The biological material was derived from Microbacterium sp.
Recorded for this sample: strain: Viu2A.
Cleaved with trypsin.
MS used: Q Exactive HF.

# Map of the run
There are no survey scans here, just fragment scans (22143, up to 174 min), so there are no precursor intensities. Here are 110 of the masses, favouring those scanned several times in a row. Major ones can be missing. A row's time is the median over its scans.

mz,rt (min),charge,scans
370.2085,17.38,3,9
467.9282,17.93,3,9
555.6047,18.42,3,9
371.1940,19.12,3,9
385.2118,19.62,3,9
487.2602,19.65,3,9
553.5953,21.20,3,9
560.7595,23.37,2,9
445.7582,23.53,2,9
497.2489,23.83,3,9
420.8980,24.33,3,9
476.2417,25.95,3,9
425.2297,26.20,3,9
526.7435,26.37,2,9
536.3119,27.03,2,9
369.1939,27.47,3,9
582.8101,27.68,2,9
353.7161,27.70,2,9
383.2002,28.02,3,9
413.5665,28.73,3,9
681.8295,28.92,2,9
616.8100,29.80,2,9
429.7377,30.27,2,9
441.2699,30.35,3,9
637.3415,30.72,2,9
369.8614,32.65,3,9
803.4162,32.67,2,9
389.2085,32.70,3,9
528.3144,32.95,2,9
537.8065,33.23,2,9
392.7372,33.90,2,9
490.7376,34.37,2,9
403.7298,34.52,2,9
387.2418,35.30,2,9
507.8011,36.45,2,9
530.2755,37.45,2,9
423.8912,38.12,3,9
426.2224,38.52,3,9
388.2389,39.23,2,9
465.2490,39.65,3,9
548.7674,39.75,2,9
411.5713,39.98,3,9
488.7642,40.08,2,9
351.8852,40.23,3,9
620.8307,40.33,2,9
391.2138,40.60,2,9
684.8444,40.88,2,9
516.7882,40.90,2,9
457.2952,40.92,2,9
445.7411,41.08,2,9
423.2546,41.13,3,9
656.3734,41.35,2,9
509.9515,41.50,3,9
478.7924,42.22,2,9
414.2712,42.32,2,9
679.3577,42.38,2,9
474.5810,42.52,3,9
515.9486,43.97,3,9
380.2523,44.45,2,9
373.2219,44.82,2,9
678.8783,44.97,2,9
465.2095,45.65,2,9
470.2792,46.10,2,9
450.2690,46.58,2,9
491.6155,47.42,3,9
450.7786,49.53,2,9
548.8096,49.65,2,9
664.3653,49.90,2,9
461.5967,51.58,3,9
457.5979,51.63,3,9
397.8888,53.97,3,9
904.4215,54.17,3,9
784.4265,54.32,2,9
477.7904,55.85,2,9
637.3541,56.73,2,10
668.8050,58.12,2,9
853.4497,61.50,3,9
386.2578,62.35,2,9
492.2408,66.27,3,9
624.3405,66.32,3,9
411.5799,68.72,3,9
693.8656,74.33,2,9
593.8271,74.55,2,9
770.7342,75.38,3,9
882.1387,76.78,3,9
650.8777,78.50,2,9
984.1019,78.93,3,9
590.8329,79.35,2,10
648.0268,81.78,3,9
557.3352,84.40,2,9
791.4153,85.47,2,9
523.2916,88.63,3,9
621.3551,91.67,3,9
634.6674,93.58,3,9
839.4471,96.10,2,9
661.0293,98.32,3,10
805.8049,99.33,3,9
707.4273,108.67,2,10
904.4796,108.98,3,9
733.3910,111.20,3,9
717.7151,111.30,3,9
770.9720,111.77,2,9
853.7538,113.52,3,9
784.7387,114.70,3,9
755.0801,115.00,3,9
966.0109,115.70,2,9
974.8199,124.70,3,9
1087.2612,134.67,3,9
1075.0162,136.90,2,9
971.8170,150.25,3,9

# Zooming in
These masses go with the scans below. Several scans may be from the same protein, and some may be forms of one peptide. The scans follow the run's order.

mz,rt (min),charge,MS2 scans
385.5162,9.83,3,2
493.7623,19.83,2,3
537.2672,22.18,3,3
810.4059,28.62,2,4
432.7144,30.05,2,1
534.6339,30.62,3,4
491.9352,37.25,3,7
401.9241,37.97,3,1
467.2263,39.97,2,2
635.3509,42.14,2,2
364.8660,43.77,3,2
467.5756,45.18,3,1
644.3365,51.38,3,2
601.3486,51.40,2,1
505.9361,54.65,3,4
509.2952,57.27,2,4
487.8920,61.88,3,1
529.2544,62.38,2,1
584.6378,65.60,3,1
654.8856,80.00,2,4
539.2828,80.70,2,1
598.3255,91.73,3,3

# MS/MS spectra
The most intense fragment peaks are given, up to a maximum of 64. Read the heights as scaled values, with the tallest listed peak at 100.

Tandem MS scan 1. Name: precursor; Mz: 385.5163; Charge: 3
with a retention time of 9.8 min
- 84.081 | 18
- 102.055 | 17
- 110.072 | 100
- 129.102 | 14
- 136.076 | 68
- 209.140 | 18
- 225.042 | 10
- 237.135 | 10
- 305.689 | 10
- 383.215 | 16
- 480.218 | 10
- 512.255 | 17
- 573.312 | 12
Rank 1: HVDAGYEHAR
Confidence: 0.90
Source protein: Urocanate hydratase (hutU, A0AAJ6ANV2, Microbacterium maritypicum)
Marked peaks: 383.215 (y3) | 512.255 (y4) | 237.135 (b2) | 480.218 (b5) | 209.140 (a2) | 102.055 (imm(E)) | 110.072 (imm(H)) | 136.076 (imm(Y))

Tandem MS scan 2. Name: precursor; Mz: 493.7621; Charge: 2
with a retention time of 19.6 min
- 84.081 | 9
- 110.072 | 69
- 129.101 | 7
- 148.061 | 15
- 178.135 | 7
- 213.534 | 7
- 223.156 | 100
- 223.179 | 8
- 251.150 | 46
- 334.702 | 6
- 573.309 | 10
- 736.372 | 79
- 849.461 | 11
Rank 1: HIYAVGGNR
Confidence: 0.90
Source protein: Xylose transport system permease protein XylH (MLI01_25330, A0A4Y4B780, Microbacterium maritypicum)
Marked peaks: 573.309 (y6) | 736.372 (y7) | 849.461 (y8) | 251.150 (b2) | 223.156 (a2) | 110.072 (imm(H))

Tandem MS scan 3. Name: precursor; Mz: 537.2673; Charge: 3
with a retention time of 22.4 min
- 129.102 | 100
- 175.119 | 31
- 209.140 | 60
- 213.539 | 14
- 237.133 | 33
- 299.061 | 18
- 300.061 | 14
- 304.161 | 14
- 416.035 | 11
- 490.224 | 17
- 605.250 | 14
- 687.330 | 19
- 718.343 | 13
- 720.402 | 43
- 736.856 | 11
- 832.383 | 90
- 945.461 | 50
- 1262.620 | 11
Rank 1: HVDAGYEHAREVAR
Confidence: 0.60
Source protein: Urocanate hydratase (hutU, A0AAJ6ANV2, Microbacterium maritypicum), if the peptide is right
Marked peaks: 175.119 (y1) | 687.330 (y12++) | 736.856 (y13++) | 237.133 (b2) | 718.343 (b13++) | 209.140 (a2)

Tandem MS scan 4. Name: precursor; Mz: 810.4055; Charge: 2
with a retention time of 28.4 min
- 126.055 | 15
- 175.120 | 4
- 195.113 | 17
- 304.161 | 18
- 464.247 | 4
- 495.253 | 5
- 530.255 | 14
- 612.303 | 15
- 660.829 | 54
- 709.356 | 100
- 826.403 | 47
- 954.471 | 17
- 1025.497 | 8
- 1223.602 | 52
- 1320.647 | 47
Rank 1: TTPPPTAQPQAPEER
Confidence: 0.99
Source protein: SseB family protein (F6W70_14340, A0AAD3X1I2, Microbacterium maritypicum)
Marked peaks: 175.120 (y1) | 304.161 (y2) | 530.255 (y4) | 826.403 (y7) | 954.471 (y8) | 1025.497 (y9) | 1223.602 (y11) | 612.303 (y11++) | 1320.647 (y12) | 660.829 (y12++) | 709.356 (y13++) | 195.113 (int PP) | 464.247 (int PPPTA) | 495.253 (int PPTAQ)

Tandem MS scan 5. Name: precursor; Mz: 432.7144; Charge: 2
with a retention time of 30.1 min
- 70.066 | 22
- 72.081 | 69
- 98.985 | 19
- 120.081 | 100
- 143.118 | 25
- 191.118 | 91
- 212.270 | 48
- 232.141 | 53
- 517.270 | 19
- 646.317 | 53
Rank 1: AFEAVDGR
Confidence: 0.90
Source protein: D-alanine--D-alanine ligase (ddl, A0A4Y4B6H3, Microbacterium maritypicum)
Marked peaks: 232.141 (y2) | 517.270 (y5) | 646.317 (y6) | 191.118 (a2) | 72.081 (imm(V)) | 120.081 (imm(F))

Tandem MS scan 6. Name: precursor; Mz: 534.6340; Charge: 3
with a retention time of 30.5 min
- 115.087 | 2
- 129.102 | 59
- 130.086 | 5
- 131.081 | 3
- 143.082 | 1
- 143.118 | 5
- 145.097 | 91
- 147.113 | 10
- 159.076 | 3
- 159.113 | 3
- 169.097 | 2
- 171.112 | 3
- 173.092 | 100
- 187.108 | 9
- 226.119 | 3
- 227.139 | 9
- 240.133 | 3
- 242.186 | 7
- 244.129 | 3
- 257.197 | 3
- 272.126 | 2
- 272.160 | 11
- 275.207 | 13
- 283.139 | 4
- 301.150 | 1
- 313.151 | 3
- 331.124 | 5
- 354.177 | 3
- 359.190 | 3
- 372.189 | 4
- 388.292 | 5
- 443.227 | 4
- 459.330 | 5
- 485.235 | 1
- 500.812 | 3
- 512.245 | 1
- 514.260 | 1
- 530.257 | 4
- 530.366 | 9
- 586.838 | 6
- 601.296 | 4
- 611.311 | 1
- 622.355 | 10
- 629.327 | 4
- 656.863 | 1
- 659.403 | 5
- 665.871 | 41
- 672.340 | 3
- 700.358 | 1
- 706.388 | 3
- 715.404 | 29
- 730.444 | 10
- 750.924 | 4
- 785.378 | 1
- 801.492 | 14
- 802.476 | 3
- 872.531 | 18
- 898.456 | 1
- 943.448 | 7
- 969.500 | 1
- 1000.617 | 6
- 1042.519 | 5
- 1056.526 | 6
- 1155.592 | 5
Rank 1: TAVSAGDKAAAEAALKK
Confidence: 0.99
Source protein: Small ribosomal subunit protein bS20 (rpsT, A0A4Y4B5S7, Microbacterium maritypicum)
Marked peaks: 147.113 (y1) | 275.207 (y2) | 388.292 (y3) | 459.330 (y4) | 530.366 (y5) | 659.403 (y6) | 730.444 (y7) | 801.492 (y8) | 1000.617 (y10) | 500.812 (y10++) | 586.838 (y12++) | 622.355 (y13++) | 665.871 (y14++) | 715.404 (y15++) | 750.924 (y16++) | 173.092 (b2) | 272.160 (b3) | 359.190 (b4) | 129.102 (y1-H2O) | 130.086 (y1-NH3) | 257.197 (y2-H2O) | 656.863 (y14-H2O++) | 145.097 (a2) | 115.087 (int AA-CO) | 131.081 (int SA-CO) | 143.082 (int AA) | 143.118 (int AV-CO) | 159.076 (int SA) | 159.113 (int VS-CO) | 169.097 (int VS-H2O) | 171.112 (int AV) | 187.108 (int VS) | 242.186 (int LK) | 244.129 (int DK) | 272.126 (int AAE) | 301.150 (int GDK) | 331.124 (int SAGD) | 372.189 (int AGDK)

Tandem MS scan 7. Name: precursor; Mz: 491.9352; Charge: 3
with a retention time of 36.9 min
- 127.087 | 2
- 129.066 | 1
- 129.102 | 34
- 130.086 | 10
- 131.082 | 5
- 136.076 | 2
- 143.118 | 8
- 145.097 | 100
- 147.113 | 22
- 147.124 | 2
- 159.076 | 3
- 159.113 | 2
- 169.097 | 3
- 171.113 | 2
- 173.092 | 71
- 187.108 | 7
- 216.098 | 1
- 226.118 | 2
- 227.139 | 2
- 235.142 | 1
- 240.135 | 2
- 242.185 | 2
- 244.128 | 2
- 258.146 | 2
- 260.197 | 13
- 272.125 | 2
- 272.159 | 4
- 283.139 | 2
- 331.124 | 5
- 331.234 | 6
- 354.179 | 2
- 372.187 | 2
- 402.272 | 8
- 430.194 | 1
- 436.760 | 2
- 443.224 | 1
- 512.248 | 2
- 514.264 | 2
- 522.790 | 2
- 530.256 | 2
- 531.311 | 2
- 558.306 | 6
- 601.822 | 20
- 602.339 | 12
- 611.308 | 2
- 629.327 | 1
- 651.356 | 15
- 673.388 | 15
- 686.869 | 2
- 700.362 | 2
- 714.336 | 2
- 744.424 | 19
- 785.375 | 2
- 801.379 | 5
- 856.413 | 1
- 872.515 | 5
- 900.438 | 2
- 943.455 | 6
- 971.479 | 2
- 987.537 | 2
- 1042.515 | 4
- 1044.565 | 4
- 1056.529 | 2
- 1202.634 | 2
Relative to scan 6, this peptide measures about 128.10 Da lighter. Recurring here: scan 6's b2, b3 and y1. Shifted by that mass: scan 6's y3 to 260.197 (y2 here), y4 to 331.234 (y3 here), y5 to 402.272 (y4 here), y6 to 531.311 (y5 here), y8 to 673.388 (y7 here).
Rank 1: TAVSAGDKAAAEAALK
Confidence: 0.99
Source protein: Small ribosomal subunit protein bS20 (rpsT, A0A4Y4B5S7, Microbacterium maritypicum)
Marked peaks: 147.113 (y1) | 260.197 (y2) | 331.234 (y3) | 402.272 (y4) | 531.311 (y5) | 673.388 (y7) | 744.424 (y8) | 872.515 (y9) | 436.760 (y9++) | 987.537 (y10) | 1044.565 (y11) | 522.790 (y11++) | 558.306 (y12++) | 1202.634 (y13) | 601.822 (y13++) | 651.356 (y14++) | 686.869 (y15++) | 173.092 (b2) | 272.159 (b3) | 129.102 (y1-H2O) | 130.086 (y1-NH3) | 242.185 (y2-H2O) | 145.097 (a2) | 129.066 (int AG) | 131.082 (int SA-CO) | 143.118 (int AV-CO) | 159.076 (int SA) | 159.113 (int VS-CO) | 169.097 (int VS-H2O) | 171.113 (int AV) | 187.108 (int VS) | 216.098 (int SAG) | 240.135 (int AVS-H2O) | 244.128 (int DK) | 258.146 (int AVS) | 272.125 (int AAE) | 331.124 (int SAGD) | 372.187 (int AGDK)

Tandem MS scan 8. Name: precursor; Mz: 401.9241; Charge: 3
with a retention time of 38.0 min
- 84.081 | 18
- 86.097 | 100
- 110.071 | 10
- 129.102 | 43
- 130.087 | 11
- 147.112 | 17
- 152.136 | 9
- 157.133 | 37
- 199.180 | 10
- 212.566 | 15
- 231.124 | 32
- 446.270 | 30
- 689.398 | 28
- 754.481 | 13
Rank 1: LAKHPNILAVK
Confidence: 0.90
Source protein: 4-hydroxy-tetrahydrodipicolinate synthase (dapA, A0ACD4B237, Microbacterium maritypicum)
Marked peaks: 147.112 (y1) | 754.481 (y7) | 446.270 (y8++) | 129.102 (y1-H2O) | 130.087 (y1-NH3) | 157.133 (a2) | 84.081 (imm(K-NH3)) | 86.097 (imm(L/I)) | 110.071 (imm(H))

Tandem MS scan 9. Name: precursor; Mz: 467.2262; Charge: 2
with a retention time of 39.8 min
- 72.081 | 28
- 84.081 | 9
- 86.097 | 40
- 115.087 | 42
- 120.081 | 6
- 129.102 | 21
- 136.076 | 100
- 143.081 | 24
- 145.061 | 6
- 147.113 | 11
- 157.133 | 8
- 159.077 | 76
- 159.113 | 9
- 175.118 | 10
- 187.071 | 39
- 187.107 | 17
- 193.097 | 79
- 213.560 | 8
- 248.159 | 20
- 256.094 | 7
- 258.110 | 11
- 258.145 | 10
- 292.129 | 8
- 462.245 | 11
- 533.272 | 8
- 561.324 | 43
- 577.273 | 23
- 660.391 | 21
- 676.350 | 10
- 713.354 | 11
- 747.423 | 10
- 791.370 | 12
Rank 1: AADVDWTR
Confidence: 0.99
Source protein: CTP synthase (NMQ05_06785, A0ACD4B9K5, Microbacterium maritypicum)
Marked peaks: 175.118 (y1) | 462.245 (y3) | 577.273 (y4) | 676.350 (y5) | 791.370 (y6) | 143.081 (b2) | 258.110 (b3) | 115.087 (a2) | 72.081 (imm(V))

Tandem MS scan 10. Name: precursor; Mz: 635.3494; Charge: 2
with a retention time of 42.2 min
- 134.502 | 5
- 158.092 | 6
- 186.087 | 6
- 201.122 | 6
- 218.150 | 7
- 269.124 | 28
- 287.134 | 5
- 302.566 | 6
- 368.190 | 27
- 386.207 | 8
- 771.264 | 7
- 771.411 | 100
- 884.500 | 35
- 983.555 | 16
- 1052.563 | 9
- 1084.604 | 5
Rank 1: NATVLPASNAVGR
Confidence: 0.90
Source protein: ATP-binding protein (MLI01_01390, A0A4Y4B4Z1, Microbacterium maritypicum)
Marked peaks: 771.411 (y8) | 884.500 (y9) | 983.555 (y10) | 1084.604 (y11) | 186.087 (b2) | 287.134 (b3) | 386.207 (b4) | 269.124 (b3-H2O) | 368.190 (b4-H2O) | 158.092 (a2) | 201.122 (int TV)

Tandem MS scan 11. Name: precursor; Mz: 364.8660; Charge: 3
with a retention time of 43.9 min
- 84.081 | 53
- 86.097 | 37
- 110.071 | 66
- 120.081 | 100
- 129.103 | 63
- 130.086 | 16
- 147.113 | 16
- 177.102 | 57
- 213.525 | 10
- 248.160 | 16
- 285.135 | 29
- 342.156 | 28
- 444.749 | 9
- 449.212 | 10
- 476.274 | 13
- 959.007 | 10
Rank 1: GFHFKDITK
Confidence: 0.99
Source protein: Xylose transport system permease protein XylH (MLI01_25330, A0A4Y4B780, Microbacterium maritypicum)
Marked peaks: 147.113 (y1) | 248.160 (y2) | 476.274 (y4) | 444.749 (y7++) | 342.156 (b3) | 129.103 (y1-H2O) | 130.086 (y1-NH3) | 177.102 (a2) | 285.135 (int FH) | 84.081 (imm(K-NH3)) | 86.097 (imm(L/I)) | 110.071 (imm(H)) | 120.081 (imm(F))

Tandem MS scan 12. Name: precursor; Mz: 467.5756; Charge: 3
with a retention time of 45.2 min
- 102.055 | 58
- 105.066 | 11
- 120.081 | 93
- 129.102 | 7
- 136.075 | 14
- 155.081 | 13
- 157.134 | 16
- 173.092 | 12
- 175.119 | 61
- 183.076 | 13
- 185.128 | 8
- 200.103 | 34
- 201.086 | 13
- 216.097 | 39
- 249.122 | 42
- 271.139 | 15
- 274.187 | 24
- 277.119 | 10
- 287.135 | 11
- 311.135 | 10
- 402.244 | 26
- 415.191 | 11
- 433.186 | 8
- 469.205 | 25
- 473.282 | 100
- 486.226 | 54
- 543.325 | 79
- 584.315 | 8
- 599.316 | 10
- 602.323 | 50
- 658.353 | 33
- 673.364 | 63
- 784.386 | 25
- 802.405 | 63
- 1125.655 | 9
Rank 1: SQAQAIEAEAQVR
Confidence: 0.99
Source protein: Cell division initiation protein (MLI01_26730, A0A4Y4B7L8, Microbacterium maritypicum)
Marked peaks: 175.119 (y1) | 274.187 (y2) | 402.244 (y3) | 473.282 (y4) | 602.323 (y5) | 673.364 (y6) | 802.405 (y7) | 216.097 (b2) | 287.135 (b3) | 415.191 (b4) | 486.226 (b5) | 599.316 (b6) | 584.315 (y5-H2O) | 784.386 (y7-H2O) | 469.205 (b5-NH3) | 157.134 (int AI-CO) | 173.092 (int EA-CO) | 183.076 (int EA-H2O) | 185.128 (int AI) | 200.103 (int QA) | 201.086 (int EA) | 271.139 (int AQA) | 102.055 (imm(E))

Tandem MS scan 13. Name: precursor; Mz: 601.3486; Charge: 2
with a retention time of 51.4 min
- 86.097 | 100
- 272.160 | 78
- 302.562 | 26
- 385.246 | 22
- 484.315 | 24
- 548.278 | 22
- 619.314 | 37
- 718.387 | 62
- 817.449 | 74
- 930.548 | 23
Rank 1: SAIIVVAAGSGTR
Confidence: 0.90
Source protein: Bifunctional enzyme IspD/IspF (ispDF, A0AAD3ZZ30, Microbacterium maritypicum)
Marked peaks: 548.278 (y6) | 619.314 (y7) | 718.387 (y8) | 817.449 (y9) | 930.548 (y10) | 272.160 (b3) | 385.246 (b4) | 484.315 (b5) | 86.097 (imm(L/I))

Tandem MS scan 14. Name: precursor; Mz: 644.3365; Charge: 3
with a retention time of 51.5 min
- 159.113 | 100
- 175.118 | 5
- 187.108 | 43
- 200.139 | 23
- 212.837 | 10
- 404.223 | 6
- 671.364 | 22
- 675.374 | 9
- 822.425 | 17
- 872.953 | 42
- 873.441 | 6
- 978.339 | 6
Rank 1: SVTGSGTPGQRLDSAIATGR
Confidence: 0.90
Source protein: Protoporphyrinogen oxidase (F6W70_01310, A0AAD3ZYL8, Microbacterium maritypicum)
Marked peaks: 175.118 (y1) | 404.223 (y4) | 675.374 (y7) | 671.364 (y13++) | 822.425 (y17++) | 872.953 (y18++) | 187.108 (b2) | 159.113 (a2)

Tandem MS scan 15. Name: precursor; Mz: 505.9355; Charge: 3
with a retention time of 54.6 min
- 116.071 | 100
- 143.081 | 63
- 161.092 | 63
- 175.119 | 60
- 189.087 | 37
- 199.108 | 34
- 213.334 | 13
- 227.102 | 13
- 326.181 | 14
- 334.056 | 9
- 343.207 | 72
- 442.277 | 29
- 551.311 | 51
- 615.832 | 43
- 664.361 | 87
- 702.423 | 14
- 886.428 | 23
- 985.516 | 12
Rank 1: STPEGARDFLVPAR
Confidence: 0.99
Source protein: Aspartate--tRNA ligase (aspS, A0ACD4B8C9, Microbacterium maritypicum)
Marked peaks: 175.119 (y1) | 343.207 (y3) | 442.277 (y4) | 702.423 (y6) | 551.311 (y10++) | 615.832 (y11++) | 664.361 (y12++) | 189.087 (b2) | 326.181 (y3-NH3) | 161.092 (a2) | 199.108 (int TP) | 227.102 (int PE)

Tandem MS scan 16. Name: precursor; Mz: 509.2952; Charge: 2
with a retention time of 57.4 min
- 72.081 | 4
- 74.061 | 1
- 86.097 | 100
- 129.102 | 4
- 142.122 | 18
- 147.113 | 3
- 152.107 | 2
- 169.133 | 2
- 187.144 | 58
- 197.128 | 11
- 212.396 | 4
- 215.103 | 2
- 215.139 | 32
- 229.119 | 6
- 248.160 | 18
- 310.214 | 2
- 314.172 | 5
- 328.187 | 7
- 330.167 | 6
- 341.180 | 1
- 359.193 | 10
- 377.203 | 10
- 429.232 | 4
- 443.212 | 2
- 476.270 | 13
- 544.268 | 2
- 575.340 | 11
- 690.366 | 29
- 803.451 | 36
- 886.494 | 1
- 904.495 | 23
Rank 1: ITIDVVETK
Confidence: 0.99
Source protein: Cell division initiation protein (MLI01_26730, A0A4Y4B7L8, Microbacterium maritypicum)
Marked peaks: 147.113 (y1) | 248.160 (y2) | 377.203 (y3) | 476.270 (y4) | 575.340 (y5) | 690.366 (y6) | 803.451 (y7) | 904.495 (y8) | 215.139 (b2) | 129.102 (y1-H2O) | 359.193 (y3-H2O) | 886.494 (y8-H2O) | 197.128 (b2-H2O) | 310.214 (b3-H2O) | 187.144 (a2) | 215.103 (int DV) | 229.119 (int ID) | 314.172 (int DVV) | 328.187 (int IDV) | 330.167 (int TID) | 429.232 (int TIDV) | 443.212 (int DVVE) | 72.081 (imm(V)) | 74.061 (imm(T)) | 86.097 (imm(L/I))

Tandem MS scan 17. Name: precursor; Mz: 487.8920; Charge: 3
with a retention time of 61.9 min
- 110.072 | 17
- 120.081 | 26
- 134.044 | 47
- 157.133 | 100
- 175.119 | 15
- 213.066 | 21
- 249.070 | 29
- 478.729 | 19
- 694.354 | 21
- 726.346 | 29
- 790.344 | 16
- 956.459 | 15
Rank 1: HRASELFDVSADD
Confidence: 0.90
Source protein: CTP synthase (NMQ05_06785, A0ACD4B9K5, Microbacterium maritypicum)
Marked peaks: 134.044 (y1) | 249.070 (y2) | 694.354 (b6) | 956.459 (b8) | 478.729 (b8++) | 110.072 (imm(H)) | 120.081 (imm(F))

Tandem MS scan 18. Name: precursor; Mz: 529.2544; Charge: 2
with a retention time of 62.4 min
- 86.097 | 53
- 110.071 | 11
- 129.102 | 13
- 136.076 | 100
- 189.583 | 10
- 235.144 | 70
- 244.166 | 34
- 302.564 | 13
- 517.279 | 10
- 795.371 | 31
Rank 1: YVYDWSPK
Confidence: 0.90
Source protein: L,D-transpeptidase (PWF71_04850, A0AAJ5VD39, Microbacterium maritypicum)
Marked peaks: 244.166 (y2) | 517.279 (y4) | 795.371 (y6) | 129.102 (y1-H2O) | 235.144 (a2) | 136.076 (imm(Y))

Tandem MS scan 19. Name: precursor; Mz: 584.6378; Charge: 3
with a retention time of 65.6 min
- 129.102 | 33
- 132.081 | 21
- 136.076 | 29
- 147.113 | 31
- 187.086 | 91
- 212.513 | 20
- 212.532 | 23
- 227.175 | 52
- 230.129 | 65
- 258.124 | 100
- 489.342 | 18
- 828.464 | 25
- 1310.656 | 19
Rank 1: AWLADSDYNQVTLKK
Confidence: 0.90
Source protein: Glycosyl transferase (F6W70_07770, A0AAD4A058, Microbacterium maritypicum)
Marked peaks: 147.113 (y1) | 489.342 (y4) | 1310.656 (y11) | 258.124 (b2) | 129.102 (y1-H2O) | 230.129 (a2) | 136.076 (imm(Y))

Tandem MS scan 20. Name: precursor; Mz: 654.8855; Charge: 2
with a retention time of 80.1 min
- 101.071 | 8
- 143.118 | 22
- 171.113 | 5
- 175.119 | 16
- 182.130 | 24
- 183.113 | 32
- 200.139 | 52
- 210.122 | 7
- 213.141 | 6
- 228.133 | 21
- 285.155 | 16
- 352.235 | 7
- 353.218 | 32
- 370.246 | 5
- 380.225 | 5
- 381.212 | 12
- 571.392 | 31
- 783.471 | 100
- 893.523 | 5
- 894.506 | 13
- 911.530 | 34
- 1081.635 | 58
Rank 1: QVGIQPDALVLR
Confidence: 0.99
Source protein: CTP synthase (NMQ05_06785, A0ACD4B9K5, Microbacterium maritypicum)
Marked peaks: 175.119 (y1) | 571.392 (y5) | 783.471 (y7) | 911.530 (y8) | 1081.635 (y10) | 228.133 (b2) | 285.155 (b3) | 370.246 (y3-NH3) | 893.523 (y8-H2O) | 894.506 (y8-NH3) | 210.122 (b2-H2O) | 380.225 (b4-H2O) | 381.212 (b4-NH3) | 101.071 (a1) | 200.139 (a2) | 143.118 (int GI-CO) | 171.113 (int GI)

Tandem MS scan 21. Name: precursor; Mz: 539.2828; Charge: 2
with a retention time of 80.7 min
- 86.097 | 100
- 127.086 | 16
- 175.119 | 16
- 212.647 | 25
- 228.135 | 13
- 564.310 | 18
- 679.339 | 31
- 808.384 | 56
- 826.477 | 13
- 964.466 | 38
Rank 1: LGVEDELFR
Confidence: 0.99
Source protein: GTPase Obg (obgE, A0AAJ5VDY9, Microbacterium maritypicum)
Marked peaks: 175.119 (y1) | 564.310 (y4) | 679.339 (y5) | 808.384 (y6) | 964.466 (y8) | 86.097 (imm(L/I))

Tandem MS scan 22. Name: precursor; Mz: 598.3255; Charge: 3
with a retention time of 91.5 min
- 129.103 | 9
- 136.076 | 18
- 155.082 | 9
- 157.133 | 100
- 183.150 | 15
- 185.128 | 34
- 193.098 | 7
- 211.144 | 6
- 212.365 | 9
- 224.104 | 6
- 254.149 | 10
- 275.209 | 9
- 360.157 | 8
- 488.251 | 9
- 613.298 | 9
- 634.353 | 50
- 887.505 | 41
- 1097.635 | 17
Rank 1: AIGYFGSPLPGVPFDKK
Confidence: 0.90
Source protein: ferredoxin--NADP(+) reductase (PWF71_13845, A0AAJ5SKX8, Microbacterium maritypicum)
Marked peaks: 275.209 (y2) | 634.353 (y5) | 887.505 (y8) | 1097.635 (y10) | 185.128 (b2) | 129.103 (y1-H2O) | 157.133 (a2) | 155.082 (int PG) | 183.150 (int PL-CO) | 211.144 (int PL) | 254.149 (int PGV) | 360.157 (int PFD) | 488.251 (int PFDK) | 613.298 (int PGVPFD) | 136.076 (imm(Y))

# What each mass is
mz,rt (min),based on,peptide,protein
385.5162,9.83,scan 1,HVDAGYEHAR,hutU
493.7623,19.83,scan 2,HIYAVGGNR,Xylose transport system permease protein XylH (A0A4Y4B780)
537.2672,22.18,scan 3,HVDAGYEHAREVAR (uncertain),"hutU, if the peptide is right"
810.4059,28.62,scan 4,TTPPPTAQPQAPEER,SseB family protein (A0AAD3X1I2)
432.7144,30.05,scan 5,AFEAVDGR,ddl
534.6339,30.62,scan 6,TAVSAGDKAAAEAALKK,rpsT
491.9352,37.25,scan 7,TAVSAGDKAAAEAALK,rpsT
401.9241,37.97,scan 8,LAKHPNILAVK,dapA
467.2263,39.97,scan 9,AADVDWTR,CTP synthase (A0ACD4B9K5)
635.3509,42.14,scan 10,NATVLPASNAVGR,ATP-binding protein (A0A4Y4B4Z1)
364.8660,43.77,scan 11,GFHFKDITK,Xylose transport system permease protein XylH (A0A4Y4B780)
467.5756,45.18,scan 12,SQAQAIEAEAQVR,Cell division initiation protein (A0A4Y4B7L8)
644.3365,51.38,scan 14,SVTGSGTPGQRLDSAIATGR,Protoporphyrinogen oxidase (A0AAD3ZYL8)
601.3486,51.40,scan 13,SAIIVVAAGSGTR,ispDF
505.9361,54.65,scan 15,STPEGARDFLVPAR,aspS
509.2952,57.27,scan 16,ITIDVVETK,Cell division initiation protein (A0A4Y4B7L8)
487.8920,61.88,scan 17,HRASELFDVSADD,CTP synthase (A0ACD4B9K5)
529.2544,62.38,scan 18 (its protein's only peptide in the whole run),YVYDWSPK,"L,D-transpeptidase (A0AAJ5VD39) (rests on one peptide)"
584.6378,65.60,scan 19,AWLADSDYNQVTLKK,Glycosyl transferase (A0AAD4A058)
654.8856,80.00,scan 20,QVGIQPDALVLR,CTP synthase (A0ACD4B9K5)
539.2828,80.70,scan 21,LGVEDELFR,obgE
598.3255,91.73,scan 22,AIGYFGSPLPGVPFDKK,ferredoxin--NADP(+) reductase (A0AAJ5SKX8)

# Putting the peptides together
- Scans 2 and 11: 2 peptides of Xylose transport system permease protein XylH (MLI01_25330, A0A4Y4B780, Microbacterium maritypicum). These scans cover residues 11-19 and 284-292 of its 456 residues.
- Scans 6 and 7: 2 peptides of Small ribosomal subunit protein bS20 (rpsT, A0A4Y4B5S7, Microbacterium maritypicum). These scans cover residues 37-53 of its 86 residues.
- Scans 9, 17 and 20: 3 peptides of CTP synthase (NMQ05_06785, A0ACD4B9K5, Microbacterium maritypicum). These scans cover residues 213-224, 283-290 and 552-564 of its 564 residues.
- Scans 12 and 16: 2 peptides of Cell division initiation protein (MLI01_26730, A0A4Y4B7L8, Microbacterium maritypicum). These scans cover residues 341-353 and 466-474 of its 479 residues.